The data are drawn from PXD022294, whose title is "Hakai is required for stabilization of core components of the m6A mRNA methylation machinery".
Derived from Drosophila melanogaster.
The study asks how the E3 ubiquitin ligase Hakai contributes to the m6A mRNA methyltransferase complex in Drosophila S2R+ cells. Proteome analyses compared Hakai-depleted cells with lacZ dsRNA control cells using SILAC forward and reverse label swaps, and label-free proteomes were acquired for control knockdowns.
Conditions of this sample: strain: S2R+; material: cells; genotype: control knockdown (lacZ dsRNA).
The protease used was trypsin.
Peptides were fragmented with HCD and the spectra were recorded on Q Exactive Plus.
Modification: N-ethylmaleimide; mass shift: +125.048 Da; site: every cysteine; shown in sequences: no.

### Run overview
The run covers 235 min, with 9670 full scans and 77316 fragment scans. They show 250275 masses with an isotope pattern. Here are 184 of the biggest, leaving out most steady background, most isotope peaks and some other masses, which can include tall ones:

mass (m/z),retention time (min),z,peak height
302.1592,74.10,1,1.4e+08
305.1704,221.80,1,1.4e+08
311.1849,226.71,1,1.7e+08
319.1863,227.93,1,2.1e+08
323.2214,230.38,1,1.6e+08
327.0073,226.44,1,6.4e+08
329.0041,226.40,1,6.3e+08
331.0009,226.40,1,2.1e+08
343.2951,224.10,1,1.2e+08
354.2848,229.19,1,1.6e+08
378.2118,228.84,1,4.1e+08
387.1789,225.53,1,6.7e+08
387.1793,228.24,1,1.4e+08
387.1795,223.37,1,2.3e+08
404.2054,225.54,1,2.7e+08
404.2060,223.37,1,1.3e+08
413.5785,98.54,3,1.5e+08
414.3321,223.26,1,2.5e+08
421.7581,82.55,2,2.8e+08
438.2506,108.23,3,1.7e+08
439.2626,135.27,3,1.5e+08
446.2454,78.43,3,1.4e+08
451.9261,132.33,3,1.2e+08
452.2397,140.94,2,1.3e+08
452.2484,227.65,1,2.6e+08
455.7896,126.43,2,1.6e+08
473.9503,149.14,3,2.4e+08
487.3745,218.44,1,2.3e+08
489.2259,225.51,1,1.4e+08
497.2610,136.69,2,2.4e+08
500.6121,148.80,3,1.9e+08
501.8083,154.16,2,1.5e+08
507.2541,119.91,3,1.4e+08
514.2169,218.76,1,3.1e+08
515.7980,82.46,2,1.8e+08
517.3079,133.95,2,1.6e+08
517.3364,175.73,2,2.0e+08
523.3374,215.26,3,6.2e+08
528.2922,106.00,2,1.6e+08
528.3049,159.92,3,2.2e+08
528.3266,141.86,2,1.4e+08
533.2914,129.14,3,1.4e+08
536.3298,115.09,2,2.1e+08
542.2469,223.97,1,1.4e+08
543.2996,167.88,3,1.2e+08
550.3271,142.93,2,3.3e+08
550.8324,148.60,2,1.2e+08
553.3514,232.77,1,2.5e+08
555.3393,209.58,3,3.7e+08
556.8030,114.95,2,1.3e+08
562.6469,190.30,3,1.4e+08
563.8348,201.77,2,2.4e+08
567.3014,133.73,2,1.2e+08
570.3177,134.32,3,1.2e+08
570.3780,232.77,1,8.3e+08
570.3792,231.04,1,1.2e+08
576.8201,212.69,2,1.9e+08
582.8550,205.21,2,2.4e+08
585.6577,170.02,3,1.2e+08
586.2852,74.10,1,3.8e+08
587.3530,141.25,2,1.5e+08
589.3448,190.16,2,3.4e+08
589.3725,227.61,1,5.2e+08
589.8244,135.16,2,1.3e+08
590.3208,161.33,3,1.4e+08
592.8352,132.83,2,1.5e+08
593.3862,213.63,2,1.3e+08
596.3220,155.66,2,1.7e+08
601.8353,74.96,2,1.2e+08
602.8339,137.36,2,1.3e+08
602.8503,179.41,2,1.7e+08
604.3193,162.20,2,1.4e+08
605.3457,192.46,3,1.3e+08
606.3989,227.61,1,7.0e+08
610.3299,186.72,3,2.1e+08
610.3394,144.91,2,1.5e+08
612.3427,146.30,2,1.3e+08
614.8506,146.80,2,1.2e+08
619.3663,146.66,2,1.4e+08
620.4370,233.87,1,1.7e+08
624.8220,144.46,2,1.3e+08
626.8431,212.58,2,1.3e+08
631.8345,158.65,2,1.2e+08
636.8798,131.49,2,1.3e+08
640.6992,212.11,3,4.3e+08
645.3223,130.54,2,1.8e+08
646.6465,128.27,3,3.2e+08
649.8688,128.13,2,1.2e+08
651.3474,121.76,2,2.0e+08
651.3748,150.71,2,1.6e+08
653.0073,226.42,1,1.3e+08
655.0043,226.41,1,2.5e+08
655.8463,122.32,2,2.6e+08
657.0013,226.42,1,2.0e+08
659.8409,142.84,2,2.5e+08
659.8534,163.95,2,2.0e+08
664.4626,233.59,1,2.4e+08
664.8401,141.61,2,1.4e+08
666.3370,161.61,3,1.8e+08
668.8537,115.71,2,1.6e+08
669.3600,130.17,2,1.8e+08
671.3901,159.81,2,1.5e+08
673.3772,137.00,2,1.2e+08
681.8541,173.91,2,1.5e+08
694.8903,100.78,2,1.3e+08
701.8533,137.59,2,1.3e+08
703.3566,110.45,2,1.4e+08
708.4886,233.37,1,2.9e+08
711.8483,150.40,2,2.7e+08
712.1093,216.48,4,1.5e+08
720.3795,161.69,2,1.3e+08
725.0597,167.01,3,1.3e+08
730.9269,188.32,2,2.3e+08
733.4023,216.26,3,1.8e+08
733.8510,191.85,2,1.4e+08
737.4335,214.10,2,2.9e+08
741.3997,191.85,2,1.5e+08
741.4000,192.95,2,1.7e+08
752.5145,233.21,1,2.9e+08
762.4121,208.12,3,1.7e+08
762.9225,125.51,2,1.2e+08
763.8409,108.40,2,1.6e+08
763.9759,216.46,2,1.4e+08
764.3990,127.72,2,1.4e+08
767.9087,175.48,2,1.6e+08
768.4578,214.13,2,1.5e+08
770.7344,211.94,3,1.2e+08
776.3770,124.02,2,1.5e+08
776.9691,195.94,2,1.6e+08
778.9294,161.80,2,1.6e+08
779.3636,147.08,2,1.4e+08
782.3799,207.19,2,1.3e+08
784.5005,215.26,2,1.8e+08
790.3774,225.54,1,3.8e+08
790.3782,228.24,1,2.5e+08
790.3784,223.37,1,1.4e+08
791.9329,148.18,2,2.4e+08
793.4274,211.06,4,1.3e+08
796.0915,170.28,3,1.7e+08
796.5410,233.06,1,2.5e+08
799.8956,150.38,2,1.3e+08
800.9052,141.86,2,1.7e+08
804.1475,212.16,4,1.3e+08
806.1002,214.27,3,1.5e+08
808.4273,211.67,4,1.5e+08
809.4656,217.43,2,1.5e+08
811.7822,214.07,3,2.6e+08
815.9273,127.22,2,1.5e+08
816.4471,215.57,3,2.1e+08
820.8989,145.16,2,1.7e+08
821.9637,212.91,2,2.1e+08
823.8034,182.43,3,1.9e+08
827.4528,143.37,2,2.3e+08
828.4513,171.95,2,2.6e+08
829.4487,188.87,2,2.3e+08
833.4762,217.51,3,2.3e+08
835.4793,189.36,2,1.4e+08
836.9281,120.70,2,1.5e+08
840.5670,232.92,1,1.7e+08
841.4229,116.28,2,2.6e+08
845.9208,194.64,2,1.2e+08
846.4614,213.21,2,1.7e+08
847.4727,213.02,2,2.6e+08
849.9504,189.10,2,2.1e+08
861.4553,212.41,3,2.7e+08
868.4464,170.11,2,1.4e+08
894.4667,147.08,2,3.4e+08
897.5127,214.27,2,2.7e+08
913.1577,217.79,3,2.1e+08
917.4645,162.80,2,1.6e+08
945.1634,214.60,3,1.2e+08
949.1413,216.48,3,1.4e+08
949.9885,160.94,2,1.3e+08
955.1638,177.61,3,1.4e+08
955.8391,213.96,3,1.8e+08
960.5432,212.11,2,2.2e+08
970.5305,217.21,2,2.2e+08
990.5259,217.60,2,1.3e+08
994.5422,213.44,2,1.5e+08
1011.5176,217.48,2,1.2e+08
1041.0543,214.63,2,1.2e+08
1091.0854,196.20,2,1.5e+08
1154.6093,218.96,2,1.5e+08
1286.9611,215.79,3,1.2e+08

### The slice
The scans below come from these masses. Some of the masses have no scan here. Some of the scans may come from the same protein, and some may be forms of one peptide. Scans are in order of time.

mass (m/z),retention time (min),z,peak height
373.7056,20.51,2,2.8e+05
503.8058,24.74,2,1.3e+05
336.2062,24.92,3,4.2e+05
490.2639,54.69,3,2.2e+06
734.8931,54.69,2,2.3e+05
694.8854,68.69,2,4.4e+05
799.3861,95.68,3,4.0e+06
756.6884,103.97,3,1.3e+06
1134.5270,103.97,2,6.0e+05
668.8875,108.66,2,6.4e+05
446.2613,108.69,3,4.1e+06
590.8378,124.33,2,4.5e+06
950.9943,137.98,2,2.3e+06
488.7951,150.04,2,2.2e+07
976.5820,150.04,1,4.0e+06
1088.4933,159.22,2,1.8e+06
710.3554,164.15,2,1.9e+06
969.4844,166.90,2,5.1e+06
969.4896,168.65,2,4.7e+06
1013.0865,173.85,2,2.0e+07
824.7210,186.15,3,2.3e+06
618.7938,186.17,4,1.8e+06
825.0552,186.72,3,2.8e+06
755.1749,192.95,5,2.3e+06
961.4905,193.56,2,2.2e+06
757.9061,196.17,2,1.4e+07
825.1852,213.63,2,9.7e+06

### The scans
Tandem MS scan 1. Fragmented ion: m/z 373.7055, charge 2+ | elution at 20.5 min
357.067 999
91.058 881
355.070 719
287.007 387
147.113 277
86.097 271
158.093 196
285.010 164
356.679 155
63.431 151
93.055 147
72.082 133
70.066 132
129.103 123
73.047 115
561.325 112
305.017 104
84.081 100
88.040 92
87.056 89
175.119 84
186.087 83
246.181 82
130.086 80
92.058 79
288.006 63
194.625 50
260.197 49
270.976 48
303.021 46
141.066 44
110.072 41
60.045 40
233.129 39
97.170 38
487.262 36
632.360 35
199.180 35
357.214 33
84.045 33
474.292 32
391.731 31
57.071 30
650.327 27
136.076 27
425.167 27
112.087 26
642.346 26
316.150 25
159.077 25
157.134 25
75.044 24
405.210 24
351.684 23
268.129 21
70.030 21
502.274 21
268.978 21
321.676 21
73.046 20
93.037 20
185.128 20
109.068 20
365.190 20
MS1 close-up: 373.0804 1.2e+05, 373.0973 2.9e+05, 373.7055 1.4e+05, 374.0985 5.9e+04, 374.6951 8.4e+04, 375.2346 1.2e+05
Rank 1: NASVEVK
Confidence: 85%
Source protein: Ankyrin repeat and KH domain-containing protein mask (mask, Q9VCA8)
Labelled peaks:
60.045  immonium S
72.082  immonium V
84.045  immonium E-H2O
84.081  immonium K-NH3
87.056  a1+
129.103  y1-H2O+
130.086  y1-NH3+
147.113  y1+
158.093  a2+
186.087  b2+
246.181  y2+
357.214  y3-H2O+
365.190  precursor-NH3++
474.292  y4+
561.325  y5+
632.360  y6+

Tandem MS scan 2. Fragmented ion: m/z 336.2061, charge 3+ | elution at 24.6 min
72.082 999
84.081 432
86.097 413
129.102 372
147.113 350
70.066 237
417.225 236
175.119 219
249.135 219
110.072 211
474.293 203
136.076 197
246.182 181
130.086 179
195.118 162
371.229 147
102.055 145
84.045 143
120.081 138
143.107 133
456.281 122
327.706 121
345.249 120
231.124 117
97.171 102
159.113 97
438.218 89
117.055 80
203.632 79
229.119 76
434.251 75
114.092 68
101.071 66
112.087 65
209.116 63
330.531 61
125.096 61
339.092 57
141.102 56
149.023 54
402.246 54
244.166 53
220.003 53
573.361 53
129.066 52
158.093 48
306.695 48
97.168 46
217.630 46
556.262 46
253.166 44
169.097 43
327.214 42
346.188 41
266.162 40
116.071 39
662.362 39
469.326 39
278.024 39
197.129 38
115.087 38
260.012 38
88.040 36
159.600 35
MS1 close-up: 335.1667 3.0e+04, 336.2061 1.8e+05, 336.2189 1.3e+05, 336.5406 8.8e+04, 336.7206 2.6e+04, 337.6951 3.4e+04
Rank 1: KHPAVEVVK
Confidence: 99%
Source protein: Ankyrin repeat and KH domain-containing protein mask (mask, Q9VCA8)
Labelled peaks:
70.066  immonium P
72.082  immonium V
84.045  immonium E-H2O
84.081  immonium K-NH3
102.055  immonium E
110.072  immonium H
129.102  y1-H2O+
130.086  y1-NH3+
141.102  internal PA-CO
147.113  y1+
169.097  internal PA
209.116  b4-NH3++
217.630  b4++
229.119  internal VE
246.182  y2+
249.135  b2-NH3+
266.162  b2+
330.531  precursor-NH3+++
345.249  y3+
346.188  b3-NH3+
371.229  y7++
417.225  b4-NH3+
434.251  b4+
456.281  y4-H2O+
474.293  y4+
573.361  y5+
662.362  b6+

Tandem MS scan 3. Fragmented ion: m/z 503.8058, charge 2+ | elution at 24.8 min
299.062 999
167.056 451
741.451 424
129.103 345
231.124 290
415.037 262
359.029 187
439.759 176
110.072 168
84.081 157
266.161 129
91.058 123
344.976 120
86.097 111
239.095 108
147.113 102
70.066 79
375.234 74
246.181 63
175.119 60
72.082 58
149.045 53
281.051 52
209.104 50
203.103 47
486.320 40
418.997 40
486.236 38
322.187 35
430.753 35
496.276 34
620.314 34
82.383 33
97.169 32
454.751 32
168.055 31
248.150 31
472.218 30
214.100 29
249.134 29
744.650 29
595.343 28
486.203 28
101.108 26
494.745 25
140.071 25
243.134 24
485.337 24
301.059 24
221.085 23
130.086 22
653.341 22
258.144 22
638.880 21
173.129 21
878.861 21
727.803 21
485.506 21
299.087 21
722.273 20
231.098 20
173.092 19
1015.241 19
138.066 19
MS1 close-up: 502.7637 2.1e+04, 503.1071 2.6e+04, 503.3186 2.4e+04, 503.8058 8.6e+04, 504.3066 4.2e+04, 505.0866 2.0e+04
Same neutral mass as scan 2, at another charge and at about the same time. Recurring here: that scan's b2+, y1+ and y2+.
Rank 1: KHPAVEVVK
Confidence: 90%
Source protein: Ankyrin repeat and KH domain-containing protein mask (mask, Q9VCA8)
Labelled peaks:
70.066  immonium P
72.082  immonium V
84.081  immonium K-NH3
101.108  a1+
110.072  immonium H
129.103  y1-H2O+
130.086  y1-NH3+
147.113  y1+
246.181  y2+
248.150  b2-H2O+
249.134  b2-NH3+
266.161  b2+
430.753  b8++
439.759  y8++
496.276  internal PAVEV
595.343  internal PAVEVV
741.451  y7+

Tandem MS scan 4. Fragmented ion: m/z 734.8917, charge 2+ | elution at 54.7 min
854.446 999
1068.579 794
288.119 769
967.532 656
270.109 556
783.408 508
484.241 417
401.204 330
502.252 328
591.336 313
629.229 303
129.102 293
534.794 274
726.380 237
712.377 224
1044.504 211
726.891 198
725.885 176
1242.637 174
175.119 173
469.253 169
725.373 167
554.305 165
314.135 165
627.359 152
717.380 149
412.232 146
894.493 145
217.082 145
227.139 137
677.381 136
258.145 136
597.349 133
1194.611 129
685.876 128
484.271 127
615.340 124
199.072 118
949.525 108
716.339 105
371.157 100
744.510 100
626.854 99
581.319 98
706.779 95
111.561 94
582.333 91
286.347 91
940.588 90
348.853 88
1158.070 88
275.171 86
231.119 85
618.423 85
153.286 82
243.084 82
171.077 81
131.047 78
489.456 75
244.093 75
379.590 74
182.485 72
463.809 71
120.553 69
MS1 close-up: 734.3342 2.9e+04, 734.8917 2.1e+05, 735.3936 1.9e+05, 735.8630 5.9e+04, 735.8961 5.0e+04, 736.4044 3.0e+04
Rank 1: DTALTIAADKGHQK
Confidence: 99%
Source protein: Ankyrin repeat and KH domain-containing protein mask (mask, Q9VCA8)
Labelled peaks:
129.102  y1-H2O+
199.072  b2-H2O+
217.082  b2+
258.145  y2-NH3+
270.109  b3-H2O+
275.171  y2+
288.119  b3+
401.204  b4+
412.232  y3+
469.253  y4+
484.241  b5-H2O+
484.271  y9++
502.252  b5+
534.794  y10++
582.333  y11-H2O++
591.336  y11++
597.349  y5+
615.340  b6+
626.854  y12++
627.359  y12++ 13C
677.381  y13++
712.377  y6+
725.885  precursor-H2O++
726.380  precursor-NH3++
783.408  y7+
854.446  y8+
949.525  y9-H2O+
967.532  y9+
1068.579  y10+
1194.611  b12+

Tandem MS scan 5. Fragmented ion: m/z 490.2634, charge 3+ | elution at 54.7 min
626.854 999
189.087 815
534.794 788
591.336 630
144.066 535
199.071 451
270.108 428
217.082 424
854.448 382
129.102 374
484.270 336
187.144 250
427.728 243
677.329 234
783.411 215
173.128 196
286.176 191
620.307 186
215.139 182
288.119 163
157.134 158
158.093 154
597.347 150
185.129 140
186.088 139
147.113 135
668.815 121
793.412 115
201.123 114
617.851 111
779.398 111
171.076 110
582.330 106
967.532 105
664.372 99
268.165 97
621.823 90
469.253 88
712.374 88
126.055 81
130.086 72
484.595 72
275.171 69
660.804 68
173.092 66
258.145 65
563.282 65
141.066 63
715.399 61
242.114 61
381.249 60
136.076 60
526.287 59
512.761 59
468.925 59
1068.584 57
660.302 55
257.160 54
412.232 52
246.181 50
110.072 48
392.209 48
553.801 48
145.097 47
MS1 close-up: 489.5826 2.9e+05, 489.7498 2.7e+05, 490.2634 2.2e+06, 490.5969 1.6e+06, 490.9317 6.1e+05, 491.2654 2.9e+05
The same neutral mass as scan 4, in a different charge state and at about the same time. Recurring here: that scan's y7+, y8+, y9+, y9++, y10+, y10++, y11++ and y12++.
Rank 1: DTALTIAADKGHQK
Confidence: 99%
Source protein: Ankyrin repeat and KH domain-containing protein mask (mask, Q9VCA8)
Labelled peaks:
110.072  immonium H
129.102  y1-H2O+
130.086  y1-NH3+
145.097  internal TA-CO
147.113  y1+
157.134  internal AL-CO
173.092  internal TA
185.129  internal AL
187.144  internal LT-CO
189.087  a2+
199.071  b2-H2O+
215.139  internal LT
217.082  b2+
257.160  y2-H2O+
258.145  y2-NH3+
268.165  internal TAL-H2O
270.108  b3-H2O+
275.171  y2+
286.176  internal TAL
288.119  b3+
392.209  y7++
412.232  y3+
427.728  y8++
469.253  y4+
484.270  y9++
534.794  y10++
582.330  y11-H2O++
591.336  y11++
597.347  y5+
617.851  y12-H2O++
626.854  y12++
712.374  y6+
783.411  y7+
854.448  y8+
967.532  y9+
1068.584  y10+

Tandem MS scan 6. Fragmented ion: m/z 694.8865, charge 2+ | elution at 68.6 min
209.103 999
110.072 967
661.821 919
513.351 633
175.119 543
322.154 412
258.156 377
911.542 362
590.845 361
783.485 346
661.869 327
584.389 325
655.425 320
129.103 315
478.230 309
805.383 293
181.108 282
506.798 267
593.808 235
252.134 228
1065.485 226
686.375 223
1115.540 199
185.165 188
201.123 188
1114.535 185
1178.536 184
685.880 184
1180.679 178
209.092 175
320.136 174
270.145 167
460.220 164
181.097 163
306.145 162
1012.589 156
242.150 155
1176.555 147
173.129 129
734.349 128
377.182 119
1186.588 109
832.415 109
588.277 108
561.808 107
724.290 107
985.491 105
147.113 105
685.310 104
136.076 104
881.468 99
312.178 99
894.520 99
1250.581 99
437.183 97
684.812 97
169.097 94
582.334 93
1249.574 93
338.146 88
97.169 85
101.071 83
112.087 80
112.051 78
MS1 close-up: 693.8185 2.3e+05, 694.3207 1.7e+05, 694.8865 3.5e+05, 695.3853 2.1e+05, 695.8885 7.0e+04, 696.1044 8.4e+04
Rank 1: (pyro)-QPPATQQAAPLKR
Confidence: 99%
Source protein: Ankyrin repeat and KH domain-containing protein mask (mask, Q9VCA8)
Labelled peaks:
101.071  immonium Q
112.087  immonium R-NH3
175.119  y1+
181.097  a2+
209.092  b2+
252.134  internal PAT-H2O
270.145  internal PAT
306.145  b3+
377.182  b4+
460.220  b5-H2O+
478.230  b5+
506.798  y9++
513.351  y4+
582.334  y11-NH3++
584.389  y5+
588.277  b6-H2O+
590.845  y11++
655.425  y6+
685.880  precursor-H2O++
686.375  precursor-NH3++
734.349  b7+
783.485  y7+
805.383  b8+
894.520  y8-NH3+
911.542  y8+
1012.589  y9+
1180.679  y11+

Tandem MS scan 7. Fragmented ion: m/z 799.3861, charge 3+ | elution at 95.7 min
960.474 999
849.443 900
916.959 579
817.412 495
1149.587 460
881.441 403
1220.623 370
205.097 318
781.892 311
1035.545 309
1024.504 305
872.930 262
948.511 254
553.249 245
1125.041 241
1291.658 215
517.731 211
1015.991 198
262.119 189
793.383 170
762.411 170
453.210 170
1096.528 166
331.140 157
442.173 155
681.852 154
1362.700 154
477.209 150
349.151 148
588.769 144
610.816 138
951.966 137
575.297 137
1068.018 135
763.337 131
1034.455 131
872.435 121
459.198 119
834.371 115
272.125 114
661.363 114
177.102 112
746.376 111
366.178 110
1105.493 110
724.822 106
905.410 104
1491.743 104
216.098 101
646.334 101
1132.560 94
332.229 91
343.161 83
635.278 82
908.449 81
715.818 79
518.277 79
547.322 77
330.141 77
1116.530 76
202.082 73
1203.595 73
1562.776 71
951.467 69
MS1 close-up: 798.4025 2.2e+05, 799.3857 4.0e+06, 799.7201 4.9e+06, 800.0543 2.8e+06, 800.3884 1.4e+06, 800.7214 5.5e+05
Rank 1: FGGSQSAQAAEAAANSVSTNSQGKK
Confidence: 99%
Source protein: Ankyrin repeat and KH domain-containing protein mask (mask, Q9VCA8)
Labelled peaks:
177.102  a2+
202.082  internal NS
205.097  b2+
216.098  internal SQ
262.119  b3+
272.125  internal AAE
330.141  internal NSQ
331.140  b4-H2O+
332.229  y3+
343.161  internal AAEA
349.151  b4+
459.198  b5-H2O+
477.209  b5+
518.277  y10++
547.322  y5+
575.297  y11++
610.816  y12++
635.278  b7+
646.334  y13++
661.363  y6+
681.852  y14++
746.376  y15++
762.411  y7+
763.337  b8+
781.892  y16++
793.383  precursor-H2O+++
817.412  y17++
834.371  b9+
849.443  y8+
872.435  y18-H2O++
872.930  y18-NH3++
881.441  y18++
905.410  b10+
908.449  y19-NH3++
916.959  y19++
948.511  y9+
951.467  y20-H2O++
951.966  y20-NH3++
960.474  y20++
1015.991  y21-NH3++
1024.504  y21++
1034.455  b11+
1035.545  y10+
1068.018  y22++
1096.528  y23++
1105.493  b12+
1125.041  y24++
1132.560  y11-NH3+
1149.587  y11+
1203.595  y12-NH3+
1220.623  y12+
1291.658  y13+
1362.700  y14+
1491.743  y15+
1562.776  y16+

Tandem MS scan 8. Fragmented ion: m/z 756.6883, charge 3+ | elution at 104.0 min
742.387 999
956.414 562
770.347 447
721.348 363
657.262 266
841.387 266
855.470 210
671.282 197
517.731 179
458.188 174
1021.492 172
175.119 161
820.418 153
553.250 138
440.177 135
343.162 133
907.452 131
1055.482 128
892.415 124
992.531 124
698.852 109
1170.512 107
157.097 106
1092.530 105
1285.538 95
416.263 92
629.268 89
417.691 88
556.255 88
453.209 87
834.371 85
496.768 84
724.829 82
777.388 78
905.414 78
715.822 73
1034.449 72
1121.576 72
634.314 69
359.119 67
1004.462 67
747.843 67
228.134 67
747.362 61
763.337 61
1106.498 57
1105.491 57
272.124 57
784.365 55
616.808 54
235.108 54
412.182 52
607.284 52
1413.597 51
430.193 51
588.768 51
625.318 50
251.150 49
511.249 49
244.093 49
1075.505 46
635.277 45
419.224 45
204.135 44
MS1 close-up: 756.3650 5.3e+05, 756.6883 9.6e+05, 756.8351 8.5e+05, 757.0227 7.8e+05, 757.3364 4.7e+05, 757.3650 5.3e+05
Compared with scan 7, the neutral mass is about 128.09 Da lighter. The peaks in common include scan 7's b7+, b8+, b9+, b10+, b11+ and b12+. Shifted by that mass: scan 7's y3+ to 204.135 (y2+ here), y5+ to 419.224 (y4+ here), y7+ to 634.314 (y6+ here), y8+ to 721.348 (y7+ here), y9+ to 820.418 (y8+ here).
Rank 1: FGGSQSAQAAEAAANSVSTNSQGK
Confidence: 99%
Source protein: Ankyrin repeat and KH domain-containing protein mask (mask, Q9VCA8)
Labelled peaks:
204.135  y2+
272.124  internal AAE
419.224  y4+
511.249  y10++
607.284  a7+
634.314  y6+
635.277  b7+
721.348  y7+
763.337  b8+
820.418  y8+
834.371  b9+
905.414  b10+
907.452  y9+
1004.462  y10-NH3+
1021.492  y10+
1034.449  b11+
1075.505  y11-NH3+
1092.530  y11+
1105.491  b12+
1106.498  b12+ 13C
Probable second peptide in the scan: VGADDVDGIDM(ox)AYR (2+, m/z 756.84): b2+ 157.097, y1+ 175.119, b3+ 228.134, b4+ 343.162, b5+ 458.188, y4+ 556.255, y5+ 671.282, y6+ 784.365, y7+ 841.387, y8+ 956.414, y9+ 1055.482, y10+ 1170.512, y11+ 1285.538, y13+ 1413.597

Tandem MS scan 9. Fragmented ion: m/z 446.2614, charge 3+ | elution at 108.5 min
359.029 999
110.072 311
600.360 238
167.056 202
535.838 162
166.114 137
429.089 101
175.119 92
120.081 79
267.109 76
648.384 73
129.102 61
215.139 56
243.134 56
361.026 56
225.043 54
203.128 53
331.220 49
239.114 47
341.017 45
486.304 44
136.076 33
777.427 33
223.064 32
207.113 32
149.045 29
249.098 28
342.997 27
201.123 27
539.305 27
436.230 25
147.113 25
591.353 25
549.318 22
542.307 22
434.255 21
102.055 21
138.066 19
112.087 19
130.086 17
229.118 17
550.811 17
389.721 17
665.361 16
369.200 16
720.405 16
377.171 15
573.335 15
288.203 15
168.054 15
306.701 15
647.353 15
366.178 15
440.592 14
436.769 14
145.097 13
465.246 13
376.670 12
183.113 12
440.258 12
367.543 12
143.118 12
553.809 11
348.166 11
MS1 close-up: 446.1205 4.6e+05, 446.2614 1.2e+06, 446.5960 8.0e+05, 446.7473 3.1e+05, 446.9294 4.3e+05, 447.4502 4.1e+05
Rank 1: HEVVSLLLDRR
Confidence: 99%
Source protein: Ankyrin repeat and KH domain-containing protein mask (mask, Q9VCA8)
Labelled peaks:
102.055  immonium E
110.072  immonium H
112.087  immonium R-NH3
166.114  y2++
175.119  y1+
239.114  a2+
249.098  b2-H2O+
267.109  b2+
331.220  y2+
348.166  b3-H2O+
366.178  b3+
436.769  y7++
440.258  precursor-H2O+++
440.592  precursor-H2O+++ 13C
465.246  b4+
486.304  y8++
535.838  y9++
542.307  y4-NH3+
591.353  y10-H2O++
600.360  y10++
647.353  b6-H2O+
665.361  b6+

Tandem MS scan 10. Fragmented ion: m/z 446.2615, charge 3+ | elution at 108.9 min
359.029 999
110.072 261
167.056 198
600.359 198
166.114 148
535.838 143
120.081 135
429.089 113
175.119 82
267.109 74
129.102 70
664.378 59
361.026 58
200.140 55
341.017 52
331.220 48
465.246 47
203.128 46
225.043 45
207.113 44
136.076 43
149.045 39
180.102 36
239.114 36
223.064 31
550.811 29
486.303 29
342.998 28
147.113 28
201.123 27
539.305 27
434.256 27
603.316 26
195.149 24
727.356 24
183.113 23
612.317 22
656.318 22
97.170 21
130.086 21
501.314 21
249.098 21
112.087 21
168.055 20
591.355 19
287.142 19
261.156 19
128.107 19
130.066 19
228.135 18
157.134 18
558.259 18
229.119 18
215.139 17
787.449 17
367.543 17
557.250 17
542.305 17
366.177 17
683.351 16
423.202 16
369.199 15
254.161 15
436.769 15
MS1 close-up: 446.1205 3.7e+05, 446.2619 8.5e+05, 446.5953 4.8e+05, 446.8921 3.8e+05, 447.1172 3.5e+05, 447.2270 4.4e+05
Same precursor as scan 9 and at about the same time. Shared peaks include scan 9's b4+, y1+, y2+, y2++, y7++, y8++, y9++ and y10++.
Rank 1: HEVVSLLLDRR
Confidence: 99%
Source protein: Ankyrin repeat and KH domain-containing protein mask (mask, Q9VCA8)
Labelled peaks:
110.072  immonium H
112.087  immonium R-NH3
166.114  y2++
175.119  y1+
239.114  a2+
249.098  b2-H2O+
267.109  b2+
331.220  y2+
366.177  b3+
436.769  y7++
465.246  b4+
486.303  y8++
535.838  y9++
542.305  y4-NH3+
591.355  y10-H2O++
600.359  y10++

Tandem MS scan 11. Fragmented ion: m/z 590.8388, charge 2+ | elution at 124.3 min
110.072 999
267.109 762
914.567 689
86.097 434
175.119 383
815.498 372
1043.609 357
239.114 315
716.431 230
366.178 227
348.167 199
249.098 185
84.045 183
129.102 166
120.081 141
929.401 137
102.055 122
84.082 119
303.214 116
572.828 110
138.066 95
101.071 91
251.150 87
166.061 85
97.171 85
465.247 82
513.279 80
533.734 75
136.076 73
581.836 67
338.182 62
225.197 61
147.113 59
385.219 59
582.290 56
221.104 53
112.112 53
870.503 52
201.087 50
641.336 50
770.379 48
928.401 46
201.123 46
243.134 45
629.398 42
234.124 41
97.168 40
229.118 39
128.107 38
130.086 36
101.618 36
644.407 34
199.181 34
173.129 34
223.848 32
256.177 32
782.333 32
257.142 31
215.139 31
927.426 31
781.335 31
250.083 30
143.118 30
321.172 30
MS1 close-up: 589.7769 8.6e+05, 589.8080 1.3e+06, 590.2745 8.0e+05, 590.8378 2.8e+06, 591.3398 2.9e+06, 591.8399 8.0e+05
Compared with scan 9, the neutral mass is about 156.10 Da lighter. Shared peaks include that scan's b2+, b3+, b4+ and y1+.
Rank 1: HEVVSLLLDR
Confidence: 99%
Source protein: Ankyrin repeat and KH domain-containing protein mask (mask, Q9VCA8)
Labelled peaks:
84.045  immonium E-H2O
86.097  immonium L/I
102.055  immonium E
110.072  immonium H
173.129  internal SL-CO
175.119  y1+
201.123  internal SL
229.118  internal EV
239.114  a2+
249.098  b2-H2O+
267.109  b2+
338.182  a3+
348.167  b3-H2O+
366.178  b3+
385.219  y3-H2O+
465.247  b4+
581.836  precursor-H2O++
629.398  y5+
716.431  y6+
815.498  y7+
914.567  y8+
1043.609  y9+

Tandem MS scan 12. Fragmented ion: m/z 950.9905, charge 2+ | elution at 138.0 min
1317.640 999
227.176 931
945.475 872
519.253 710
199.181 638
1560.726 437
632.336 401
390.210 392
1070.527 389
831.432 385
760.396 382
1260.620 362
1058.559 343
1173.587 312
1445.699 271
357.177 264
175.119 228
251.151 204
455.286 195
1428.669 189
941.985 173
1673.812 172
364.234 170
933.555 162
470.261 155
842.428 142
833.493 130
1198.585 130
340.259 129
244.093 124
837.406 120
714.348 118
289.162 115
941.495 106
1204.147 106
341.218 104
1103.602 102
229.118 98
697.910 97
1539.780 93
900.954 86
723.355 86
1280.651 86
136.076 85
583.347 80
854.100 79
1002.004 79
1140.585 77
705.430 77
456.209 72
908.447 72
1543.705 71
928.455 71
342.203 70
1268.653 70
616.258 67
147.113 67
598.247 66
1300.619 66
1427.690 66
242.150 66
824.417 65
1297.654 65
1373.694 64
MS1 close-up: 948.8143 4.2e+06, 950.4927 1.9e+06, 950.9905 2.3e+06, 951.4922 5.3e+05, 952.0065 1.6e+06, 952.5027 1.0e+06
Rank 1: LLLDQGSDINAQIETNR isolated at M+1
Confidence: 99%
Source protein: Ankyrin repeat and KH domain-containing protein mask (mask, Q9VCA8)
Labelled peaks:
175.119  y1+
199.181  a2+
227.176  b2+
229.118  internal LD
242.150  internal QI
244.093  internal DQ
289.162  y2+
340.259  b3+
342.203  internal LLD
357.177  internal LDQ
390.210  y3+
455.286  b4+
470.261  internal LLDQ
519.253  y4+
583.347  b5+
632.336  y5+
714.348  y13-H2O++
723.355  y13++
760.396  y6+
824.417  b8-H2O+
831.432  y7+
837.406  y15++
842.428  b8+
928.455  y8-NH3+
941.495  precursor-H2O++
941.985  precursor-NH3++
945.475  y8+
1058.559  y9+
1140.585  b11+
1173.587  y10+
1260.620  y11+
1268.653  b12+
1300.619  y12-NH3+
1317.640  y12+
1427.690  y13-H2O+
1428.669  y13-NH3+
1445.699  y13+
1543.705  y14-NH3+
1560.726  y14+
1673.812  y15+

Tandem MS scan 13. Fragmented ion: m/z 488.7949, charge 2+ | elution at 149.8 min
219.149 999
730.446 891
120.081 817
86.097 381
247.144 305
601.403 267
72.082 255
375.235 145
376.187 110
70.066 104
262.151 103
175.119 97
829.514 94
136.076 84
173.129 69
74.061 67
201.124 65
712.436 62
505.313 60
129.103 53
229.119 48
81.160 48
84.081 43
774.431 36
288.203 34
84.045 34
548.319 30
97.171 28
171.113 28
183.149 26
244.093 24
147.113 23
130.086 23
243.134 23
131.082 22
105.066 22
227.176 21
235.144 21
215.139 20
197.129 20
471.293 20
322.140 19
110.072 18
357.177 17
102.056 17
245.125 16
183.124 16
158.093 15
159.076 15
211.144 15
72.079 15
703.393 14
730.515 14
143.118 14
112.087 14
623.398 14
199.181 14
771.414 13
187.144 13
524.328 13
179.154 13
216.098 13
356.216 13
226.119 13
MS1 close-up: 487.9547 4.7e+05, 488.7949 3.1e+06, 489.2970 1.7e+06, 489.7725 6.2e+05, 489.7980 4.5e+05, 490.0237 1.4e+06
Rank 1: FVELLLSR
Confidence: 99%
Source protein: Ankyrin repeat and KH domain-containing protein mask (mask, Q9VCA8)
Labelled peaks:
72.082  immonium V
84.045  immonium E-H2O
86.097  immonium L/I
102.056  immonium E
112.087  immonium R-NH3
120.081  immonium F
158.093  y1-NH3+
173.129  internal LS-CO
175.119  y1+
199.181  internal LL-CO
201.124  internal LS
215.139  internal EL-CO
219.149  a2+
227.176  internal LL
229.119  internal VE
243.134  internal EL
245.125  y2-NH3+
247.144  b2+
262.151  y2+
356.216  internal ELL
375.235  y3+
376.187  b3+
471.293  y4-NH3+
601.403  y5+
712.436  y6-H2O+
730.446  y6+
829.514  y7+

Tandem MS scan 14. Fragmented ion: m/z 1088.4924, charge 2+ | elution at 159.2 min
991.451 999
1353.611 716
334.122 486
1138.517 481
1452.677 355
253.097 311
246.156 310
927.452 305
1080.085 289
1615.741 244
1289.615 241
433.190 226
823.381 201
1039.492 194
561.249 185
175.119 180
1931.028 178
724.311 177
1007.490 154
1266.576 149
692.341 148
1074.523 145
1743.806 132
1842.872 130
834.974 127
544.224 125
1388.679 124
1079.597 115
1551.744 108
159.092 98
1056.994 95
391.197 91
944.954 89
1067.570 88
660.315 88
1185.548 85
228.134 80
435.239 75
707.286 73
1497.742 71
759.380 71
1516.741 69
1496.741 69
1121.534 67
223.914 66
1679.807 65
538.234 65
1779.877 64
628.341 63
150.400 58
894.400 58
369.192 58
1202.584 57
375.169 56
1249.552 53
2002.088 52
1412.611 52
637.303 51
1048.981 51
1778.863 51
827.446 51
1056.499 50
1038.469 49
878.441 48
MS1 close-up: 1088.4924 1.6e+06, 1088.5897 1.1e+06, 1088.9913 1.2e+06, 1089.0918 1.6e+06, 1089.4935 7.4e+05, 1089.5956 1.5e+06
Rank 1: WM(ox)VQYVSQFPSDQEM(ox)IR
Confidence: 99%
Source protein: Ankyrin repeat and KH domain-containing protein mask (mask, Q9VCA8)
Labelled peaks:
159.092  immonium W
175.119  y1+
228.134  internal VQ
334.122  b2+
369.192  b3-CH4SO+
375.169  internal M(ox)VQ
391.197  internal VQY
433.190  b3+
435.239  y3+
538.234  internal M(ox)VQY
544.224  b4-NH3+
561.249  b4+
628.341  y5-CH4SO+
660.315  b5-CH4SO+
692.341  y5+
707.286  b5-NH3+
724.311  b5+
759.380  b6-CH4SO+
823.381  b6+
894.400  y7+
927.452  y8-CH4SO+
991.451  y8+
1038.469  b8+
1056.499  precursor-CH4SO++
1056.994  precursor-CH4SO++ 13C
1074.523  y9-CH4SO+
1138.517  y9+
1185.548  b9+
1202.584  y10-CH4SO+
1249.552  y10-NH3+
1266.576  y10+
1289.615  y11-CH4SO+
1353.611  y11+
1388.679  y12-CH4SO+
1452.677  y12+
1551.744  y13-CH4SO+
1615.741  y13+
1679.807  y14-CH4SO+
1743.806  y14+
1778.863  y15-CH4SO+
1779.877  y15-CH4SO+ 13C
1842.872  y15+

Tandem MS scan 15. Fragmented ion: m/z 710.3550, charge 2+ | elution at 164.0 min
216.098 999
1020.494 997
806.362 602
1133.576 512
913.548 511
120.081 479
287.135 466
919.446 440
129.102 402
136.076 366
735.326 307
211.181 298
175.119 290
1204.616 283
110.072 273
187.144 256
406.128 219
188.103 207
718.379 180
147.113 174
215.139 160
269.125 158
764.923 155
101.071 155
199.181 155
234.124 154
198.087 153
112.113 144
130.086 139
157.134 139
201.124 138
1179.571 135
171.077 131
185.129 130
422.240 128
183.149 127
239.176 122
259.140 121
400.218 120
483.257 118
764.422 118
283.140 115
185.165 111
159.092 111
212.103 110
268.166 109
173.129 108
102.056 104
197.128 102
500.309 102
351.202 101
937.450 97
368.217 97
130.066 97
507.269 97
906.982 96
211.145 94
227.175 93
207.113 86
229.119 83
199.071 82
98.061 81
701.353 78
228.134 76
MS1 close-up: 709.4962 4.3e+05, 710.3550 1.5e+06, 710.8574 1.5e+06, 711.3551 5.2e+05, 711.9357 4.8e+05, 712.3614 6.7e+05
Rank 1: NTALTLACFQGR
Confidence: 99%
Source protein: Ankyrin repeat and KH domain-containing protein mask (mask, Q9VCA8)
Labelled peaks:
101.071  immonium Q
120.081  immonium F
157.134  internal AL-CO
175.119  y1+
185.129  internal AL
187.144  internal LT-CO
188.103  a2+
197.128  internal LT-H2O
198.087  b2-H2O+
199.071  b2-NH3+
215.139  internal LT
216.098  b2+
259.140  a3+
269.125  b3-H2O+
287.135  b3+
400.218  b4+
483.257  b5-H2O+
507.269  y4+
701.353  precursor-H2O++
735.326  y5+
806.362  y6+
919.446  y7+
1020.494  y8+
1133.576  y9+
1204.616  y10+

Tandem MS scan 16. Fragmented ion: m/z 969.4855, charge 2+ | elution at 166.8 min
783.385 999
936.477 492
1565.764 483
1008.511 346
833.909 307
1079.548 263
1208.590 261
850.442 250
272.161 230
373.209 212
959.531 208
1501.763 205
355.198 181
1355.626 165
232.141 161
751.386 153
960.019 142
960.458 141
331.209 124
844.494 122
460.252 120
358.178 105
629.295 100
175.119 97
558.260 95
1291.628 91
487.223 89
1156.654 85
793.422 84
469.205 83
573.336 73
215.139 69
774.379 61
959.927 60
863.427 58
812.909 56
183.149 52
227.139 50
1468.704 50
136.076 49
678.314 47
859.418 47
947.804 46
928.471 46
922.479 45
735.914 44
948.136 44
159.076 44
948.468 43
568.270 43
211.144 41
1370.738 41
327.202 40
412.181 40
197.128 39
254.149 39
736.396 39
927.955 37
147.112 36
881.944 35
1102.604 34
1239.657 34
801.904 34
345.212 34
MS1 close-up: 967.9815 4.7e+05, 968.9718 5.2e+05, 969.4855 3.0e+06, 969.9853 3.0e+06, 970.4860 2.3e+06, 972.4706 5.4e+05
Rank 1: TGLTPLM(ox)EAASGGYIEVGR
Confidence: 99%
Source protein: Ankyrin repeat and KH domain-containing protein mask (mask, Q9VCA8)
Labelled peaks:
136.076  immonium Y
159.076  b2+
175.119  y1+
183.149  internal PL-CO
197.128  internal LT-H2O
211.144  internal PL
215.139  internal LT
232.141  y2+
254.149  b3-H2O+
272.161  b3+
331.209  y3+
345.212  a4+
355.198  b4-H2O+
358.178  internal PLM(ox)
373.209  b4+
460.252  y4+
487.223  internal PLM(ox)E
558.260  internal PLM(ox)EA
573.336  y5+
629.295  internal PLM(ox)EAA
678.314  y13++
736.396  y6+
751.386  y15-CH4SO++
774.379  y15-H2O++
783.385  y15++
793.422  y7+
801.904  y16-CH4SO++
833.909  y16++
850.442  y8+
859.418  b8+
881.944  y17-NH3++
1008.511  y10+
1079.548  y11+
1208.590  y12+
1291.628  y13-CH4SO+
1355.626  y13+
1468.704  y14+
1501.763  y15-CH4SO+
1565.764  y15+

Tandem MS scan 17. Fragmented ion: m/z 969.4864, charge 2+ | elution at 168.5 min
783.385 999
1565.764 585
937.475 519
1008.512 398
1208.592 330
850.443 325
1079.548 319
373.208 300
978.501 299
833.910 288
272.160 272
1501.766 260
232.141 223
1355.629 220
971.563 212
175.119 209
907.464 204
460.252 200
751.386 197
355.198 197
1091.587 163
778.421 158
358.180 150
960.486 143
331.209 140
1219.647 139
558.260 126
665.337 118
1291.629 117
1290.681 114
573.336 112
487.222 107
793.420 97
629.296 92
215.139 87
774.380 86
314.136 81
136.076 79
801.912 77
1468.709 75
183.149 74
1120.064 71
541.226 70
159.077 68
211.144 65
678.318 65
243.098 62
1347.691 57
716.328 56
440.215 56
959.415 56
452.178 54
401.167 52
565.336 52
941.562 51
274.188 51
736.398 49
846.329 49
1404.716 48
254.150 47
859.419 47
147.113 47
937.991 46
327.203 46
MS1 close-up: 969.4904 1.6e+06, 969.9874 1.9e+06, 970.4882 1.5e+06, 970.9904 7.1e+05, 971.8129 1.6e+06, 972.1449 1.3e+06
The same precursor as scan 16, but 2 min later. Shared peaks include that scan's y11+, y12+, y13+, y13++, y14+, y15+, y15++ and y16++.
Rank 1: TGLTPLM(ox)EAASGGYIEVGR
Confidence: 99%
Source protein: Ankyrin repeat and KH domain-containing protein mask (mask, Q9VCA8)
Labelled peaks:
136.076  immonium Y
159.077  b2+
175.119  y1+
183.149  internal PL-CO
211.144  internal PL
215.139  internal LT
232.141  y2+
254.150  b3-H2O+
272.160  b3+
331.209  y3+
355.198  b4-H2O+
358.180  internal PLM(ox)
373.208  b4+
460.252  y4+
487.222  internal PLM(ox)E
558.260  internal PLM(ox)EA
565.336  b6-H2O+
573.336  y5+
629.296  internal PLM(ox)EAA
678.318  y13++
736.398  y6+
751.386  y15-CH4SO++
774.380  y15-H2O++
783.385  y15++
793.420  y7+
801.912  y16-CH4SO++
833.910  y16++
850.443  y8+
859.419  b8+
937.475  y9+
960.486  precursor-H2O++
1008.512  y10+
1079.548  y11+
1208.592  y12+
1291.629  y13-CH4SO+
1355.629  y13+
1404.716  y14-CH4SO+
1468.709  y14+
1501.766  y15-CH4SO+
1565.764  y15+

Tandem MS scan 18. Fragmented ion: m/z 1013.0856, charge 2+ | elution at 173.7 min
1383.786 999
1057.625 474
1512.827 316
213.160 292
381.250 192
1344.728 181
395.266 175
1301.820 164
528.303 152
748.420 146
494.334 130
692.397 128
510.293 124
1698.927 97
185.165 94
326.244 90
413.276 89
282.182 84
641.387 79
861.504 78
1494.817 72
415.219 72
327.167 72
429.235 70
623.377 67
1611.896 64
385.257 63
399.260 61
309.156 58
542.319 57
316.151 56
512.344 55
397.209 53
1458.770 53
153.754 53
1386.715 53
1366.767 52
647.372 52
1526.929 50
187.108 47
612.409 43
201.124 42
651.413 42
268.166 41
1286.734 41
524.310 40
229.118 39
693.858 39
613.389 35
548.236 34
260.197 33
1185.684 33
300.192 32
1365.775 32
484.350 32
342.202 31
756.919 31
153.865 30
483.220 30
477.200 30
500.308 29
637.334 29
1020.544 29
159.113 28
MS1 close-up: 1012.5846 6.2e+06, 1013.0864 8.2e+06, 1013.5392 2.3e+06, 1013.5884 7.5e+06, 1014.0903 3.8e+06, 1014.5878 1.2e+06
Rank 1: VLISVEPTQPVITSNSVLK isolated at M+1
Confidence: 99%
Source protein: Ankyrin repeat and KH domain-containing protein mask (mask, Q9VCA8)
Labelled peaks:
159.113  internal SV-CO
185.165  a2+
187.108  internal SV
201.124  internal IS
213.160  b2+
229.118  internal VE
260.197  y2+
282.182  internal ISV-H2O
300.192  internal ISV
309.156  internal PTQ-H2O
316.151  internal SVE
326.244  b3+
327.167  internal PTQ
395.266  b4-H2O+
413.276  b4+
429.235  internal ISVE
484.350  a5+
494.334  b5-H2O+
512.344  b5+
613.389  a6+
623.377  b6-H2O+
641.387  b6+
647.372  y6+
692.397  y13++
748.420  y7+
756.919  y14++
861.504  y8+
1057.625  y10+
1185.684  y11+
1286.734  y12+
1365.775  y13-H2O+
1366.767  y13-NH3+
1383.786  y13+
1494.817  y14-H2O+
1512.827  y14+
1611.896  y15+
1698.927  y16+

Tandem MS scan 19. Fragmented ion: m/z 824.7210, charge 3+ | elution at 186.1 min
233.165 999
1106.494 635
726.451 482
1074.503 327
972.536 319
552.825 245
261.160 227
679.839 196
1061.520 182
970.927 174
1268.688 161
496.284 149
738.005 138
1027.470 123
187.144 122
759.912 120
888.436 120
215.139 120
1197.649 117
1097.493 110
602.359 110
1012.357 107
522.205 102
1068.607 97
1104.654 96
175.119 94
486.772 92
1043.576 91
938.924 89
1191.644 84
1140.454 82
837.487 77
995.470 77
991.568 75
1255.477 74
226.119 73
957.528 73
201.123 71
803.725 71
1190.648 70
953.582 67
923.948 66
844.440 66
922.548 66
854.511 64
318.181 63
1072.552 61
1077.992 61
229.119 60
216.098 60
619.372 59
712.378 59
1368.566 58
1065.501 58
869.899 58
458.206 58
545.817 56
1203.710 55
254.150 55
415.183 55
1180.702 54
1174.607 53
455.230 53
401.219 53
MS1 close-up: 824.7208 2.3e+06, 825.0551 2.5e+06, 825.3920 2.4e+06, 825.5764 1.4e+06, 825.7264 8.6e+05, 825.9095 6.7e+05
Rank 1: FIGTISDKELIDKCFDCM(ox)K
Confidence: 99%
Source protein: Ankyrin repeat and KH domain-containing protein mask (mask, Q9VCA8)
Labelled peaks:
233.165  a2+
261.160  b2+
318.181  b3+
401.219  b4-H2O+
458.206  y3-CH4SO+
522.205  y3+
738.005  y17+++
869.899  y12++
938.924  y14-CH4SO++
970.927  y14++
995.470  y15-CH4SO++
1012.357  y6+
1027.470  y15++
1074.503  y17-CH4SO++
1077.992  y16++
1097.493  y17-H2O++
1106.494  y17++
1140.454  y7+
1255.477  y8+
1368.566  y9+
Probable second peptide in the scan: GIHKLEIEALVAEDVQPQLQLK (3+, m/z 824.47): y6+ 726.451, y7+ 854.511, y8+ 953.582, y9+ 1068.607, y10+ 1197.649, b11+ 1203.710, y11+ 1268.688

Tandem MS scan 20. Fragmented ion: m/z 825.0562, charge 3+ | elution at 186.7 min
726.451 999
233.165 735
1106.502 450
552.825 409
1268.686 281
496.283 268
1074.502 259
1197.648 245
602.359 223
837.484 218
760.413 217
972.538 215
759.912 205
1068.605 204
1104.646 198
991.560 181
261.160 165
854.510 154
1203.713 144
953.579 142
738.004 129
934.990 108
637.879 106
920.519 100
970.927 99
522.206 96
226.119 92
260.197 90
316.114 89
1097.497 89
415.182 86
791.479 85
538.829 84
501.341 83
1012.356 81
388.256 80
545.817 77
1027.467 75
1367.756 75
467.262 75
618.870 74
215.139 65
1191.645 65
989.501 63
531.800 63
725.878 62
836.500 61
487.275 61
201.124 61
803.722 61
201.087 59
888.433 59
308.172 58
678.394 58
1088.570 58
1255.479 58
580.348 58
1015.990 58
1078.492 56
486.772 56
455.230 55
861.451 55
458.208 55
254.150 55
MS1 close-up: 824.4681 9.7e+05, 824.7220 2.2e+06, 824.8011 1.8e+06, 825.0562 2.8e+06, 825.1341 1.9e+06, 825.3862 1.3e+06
Rank 1: FIGTISDKELIDKCFDCM(ox)K isolated at M+1
Confidence: 85%
Source protein: Ankyrin repeat and KH domain-containing protein mask (mask, Q9VCA8)
Labelled peaks:
233.165  a2+
261.160  b2+
458.208  y3-CH4SO+
522.206  y3+
738.004  y17+++
970.927  y14++
1012.356  y6+
1027.467  y15++
1074.502  y17-CH4SO++
1097.497  y17-H2O++
1106.502  y17++
1255.479  y8+

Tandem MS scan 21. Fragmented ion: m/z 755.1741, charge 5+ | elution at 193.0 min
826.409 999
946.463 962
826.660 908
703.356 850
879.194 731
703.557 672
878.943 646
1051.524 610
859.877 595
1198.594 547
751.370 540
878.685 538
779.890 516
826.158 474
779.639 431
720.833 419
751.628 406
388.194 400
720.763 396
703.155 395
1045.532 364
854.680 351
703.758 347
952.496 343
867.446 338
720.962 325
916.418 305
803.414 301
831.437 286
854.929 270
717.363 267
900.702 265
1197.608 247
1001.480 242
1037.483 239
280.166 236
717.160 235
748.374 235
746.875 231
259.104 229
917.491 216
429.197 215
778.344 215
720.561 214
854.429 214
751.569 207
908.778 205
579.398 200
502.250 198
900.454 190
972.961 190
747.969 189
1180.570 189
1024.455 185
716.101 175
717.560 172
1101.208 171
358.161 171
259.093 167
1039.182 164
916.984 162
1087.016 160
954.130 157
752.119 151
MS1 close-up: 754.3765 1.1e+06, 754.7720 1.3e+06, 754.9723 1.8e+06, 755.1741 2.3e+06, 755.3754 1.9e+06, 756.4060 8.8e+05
Rank 1: GNSPLWLAAHGGHLSVVELLYDHNADIDSQDNRR isolated at M+2
Confidence: 85%
Source protein: Ankyrin repeat and KH domain-containing protein mask (mask, Q9VCA8)
Labelled peaks:
259.104  b3+
388.194  y6++
502.250  y8++
703.155  y31^5
703.356  y31^5 13C
703.557  y31^5 13C2
703.758  y31^5 13C3
720.561  y32^5
720.763  y32^5 13C
720.833  y12++
720.962  y32^5 13C2
751.370  precursor-NH3^5
751.569  precursor-NH3^5 13C
778.344  y13++
859.877  y14++
916.418  y15++
954.130  y25+++
972.961  y16++
1001.480  y27+++
1037.483  y17++
1039.182  y28+++
1087.016  y18++
1101.208  y29+++

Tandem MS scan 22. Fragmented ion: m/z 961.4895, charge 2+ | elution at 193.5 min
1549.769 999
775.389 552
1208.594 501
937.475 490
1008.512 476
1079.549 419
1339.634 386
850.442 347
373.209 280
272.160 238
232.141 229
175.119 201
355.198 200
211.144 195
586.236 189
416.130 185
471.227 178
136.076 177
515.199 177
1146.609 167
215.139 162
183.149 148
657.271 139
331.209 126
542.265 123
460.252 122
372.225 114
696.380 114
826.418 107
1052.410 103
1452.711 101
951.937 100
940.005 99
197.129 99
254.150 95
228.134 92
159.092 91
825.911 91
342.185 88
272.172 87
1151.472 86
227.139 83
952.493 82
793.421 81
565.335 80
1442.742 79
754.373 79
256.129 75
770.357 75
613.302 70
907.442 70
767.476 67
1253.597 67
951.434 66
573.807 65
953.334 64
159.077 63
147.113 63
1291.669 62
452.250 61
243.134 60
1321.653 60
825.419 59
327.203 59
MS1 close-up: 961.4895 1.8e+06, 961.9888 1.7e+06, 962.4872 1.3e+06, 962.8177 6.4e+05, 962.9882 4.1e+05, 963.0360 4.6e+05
Relative to scan 16, the neutral mass is about 15.99 Da lighter. Shared peaks include that scan's y2+, y3+, y4+, y7+, y8+, y10+, y11+ and y12+. Moved by the same mass, divided by the ion's charge: scan 16's y13+ to 1339.634, y14+ to 1452.711, y15+ to 1549.769, y15++ to 775.389, y16++ to 825.911.
Rank 1: TGLTPLMEAASGGYIEVGR
Confidence: 99%
Source protein: Ankyrin repeat and KH domain-containing protein mask (mask, Q9VCA8)
Labelled peaks:
136.076  immonium Y
159.077  b2+
175.119  y1+
183.149  internal PL-CO
197.129  internal LT-H2O
211.144  internal PL
215.139  internal LT
232.141  y2+
243.134  internal IE
254.150  b3-H2O+
272.160  b3+
331.209  y3+
342.185  internal PLM
355.198  b4-H2O+
373.209  b4+
452.250  b5-H2O+
460.252  y4+
471.227  internal PLME
542.265  internal PLMEA
565.335  b6-H2O+
613.302  internal PLMEAA
696.380  b7-H2O+
775.389  y15++
793.421  y7+
825.419  b8-H2O+
825.911  y16++
826.418  y16++ 13C
850.442  y8+
937.475  y9+
952.493  precursor-H2O++
1008.512  y10+
1079.549  y11+
1208.594  y12+
1339.634  y13+
1452.711  y14+
1549.769  y15+

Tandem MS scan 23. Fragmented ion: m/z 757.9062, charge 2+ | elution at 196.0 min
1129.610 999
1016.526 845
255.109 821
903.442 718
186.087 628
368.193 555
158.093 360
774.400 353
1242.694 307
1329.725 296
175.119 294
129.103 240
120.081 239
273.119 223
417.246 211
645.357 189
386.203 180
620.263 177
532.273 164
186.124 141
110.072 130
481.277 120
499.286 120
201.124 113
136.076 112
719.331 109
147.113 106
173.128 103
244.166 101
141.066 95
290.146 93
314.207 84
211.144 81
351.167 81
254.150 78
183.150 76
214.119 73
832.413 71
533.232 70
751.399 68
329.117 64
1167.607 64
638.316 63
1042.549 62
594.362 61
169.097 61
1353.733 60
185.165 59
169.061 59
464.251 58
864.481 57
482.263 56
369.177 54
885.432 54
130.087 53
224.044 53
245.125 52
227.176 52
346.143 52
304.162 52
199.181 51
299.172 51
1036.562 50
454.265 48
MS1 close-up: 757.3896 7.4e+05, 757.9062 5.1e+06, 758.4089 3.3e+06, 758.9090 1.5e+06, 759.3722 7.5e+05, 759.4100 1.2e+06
Rank 1: NASILLEELDLER
Confidence: 99%
Source protein: Ankyrin repeat and KH domain-containing protein mask (mask, Q9VCA8)
Labelled peaks:
158.093  a2+
169.061  b2-NH3+
173.128  internal SI-CO
175.119  y1+
186.087  b2+
199.181  internal IL-CO
201.124  internal SI
227.176  internal IL
245.125  a3+
255.109  b3-H2O+
273.119  b3+
304.162  y2+
314.207  internal SIL
368.193  b4-H2O+
369.177  b4-NH3+
386.203  b4+
417.246  y3+
481.277  b5-H2O+
482.263  b5-NH3+
499.286  b5+
532.273  y4+
594.362  b6-H2O+
645.357  y5+
774.400  y6+
885.432  y7-H2O+
903.442  y7+
1016.526  y8+
1129.610  y9+
1242.694  y10+
1329.725  y11+

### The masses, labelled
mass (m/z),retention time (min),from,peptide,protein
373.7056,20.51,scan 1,NASVEVK,mask
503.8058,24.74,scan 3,KHPAVEVVK,mask
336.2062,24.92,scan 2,KHPAVEVVK,mask
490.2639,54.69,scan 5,DTALTIAADKGHQK,mask
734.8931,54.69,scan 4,DTALTIAADKGHQK,mask
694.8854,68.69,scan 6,(pyro)-QPPATQQAAPLKR,mask
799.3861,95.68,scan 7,FGGSQSAQAAEAAANSVSTNSQGKK,mask
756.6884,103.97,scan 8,FGGSQSAQAAEAAANSVSTNSQGK,mask
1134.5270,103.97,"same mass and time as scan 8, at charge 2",FGGSQSAQAAEAAANSVSTNSQGK,mask
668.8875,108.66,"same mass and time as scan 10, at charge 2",HEVVSLLLDRR,mask
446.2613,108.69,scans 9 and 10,HEVVSLLLDRR,mask
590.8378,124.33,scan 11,HEVVSLLLDR,mask
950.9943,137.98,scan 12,LLLDQGSDINAQIETNR isolated at M+1,mask
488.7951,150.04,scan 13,FVELLLSR,mask
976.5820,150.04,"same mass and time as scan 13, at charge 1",FVELLLSR,mask
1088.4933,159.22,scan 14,WM(ox)VQYVSQFPSDQEM(ox)IR,mask
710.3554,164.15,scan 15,NTALTLACFQGR,mask
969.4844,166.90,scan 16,TGLTPLM(ox)EAASGGYIEVGR,mask
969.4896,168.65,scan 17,TGLTPLM(ox)EAASGGYIEVGR,mask
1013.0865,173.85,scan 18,VLISVEPTQPVITSNSVLK isolated at M+1,mask
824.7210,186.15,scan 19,FIGTISDKELIDKCFDCM(ox)K,mask
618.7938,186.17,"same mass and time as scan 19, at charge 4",FIGTISDKELIDKCFDCM(ox)K,mask
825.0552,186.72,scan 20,FIGTISDKELIDKCFDCM(ox)K isolated at M+1,mask
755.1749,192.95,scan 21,GNSPLWLAAHGGHLSVVELLYDHNADIDSQDNRR isolated at M+2,mask
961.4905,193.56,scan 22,TGLTPLMEAASGGYIEVGR,mask
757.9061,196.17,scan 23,NASILLEELDLER,mask
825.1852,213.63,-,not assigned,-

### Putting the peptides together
- Scans 1, 2, 3, 4, 5, 6, 7, 8, 9, 10, 11, 12, 13, 14, 15, 16, 17, 18, 19, 20, 21, 22 and 23: 17 peptides of Ankyrin repeat and KH domain-containing protein mask (mask, Q9VCA8). These scans cover residues 2466-2505, 2514-2532, 2551-2579, 2583-2616, 2634-2669, 2685-2697, 2790-2814, 2823-2841 and 2847-2868 of its 4001 residues.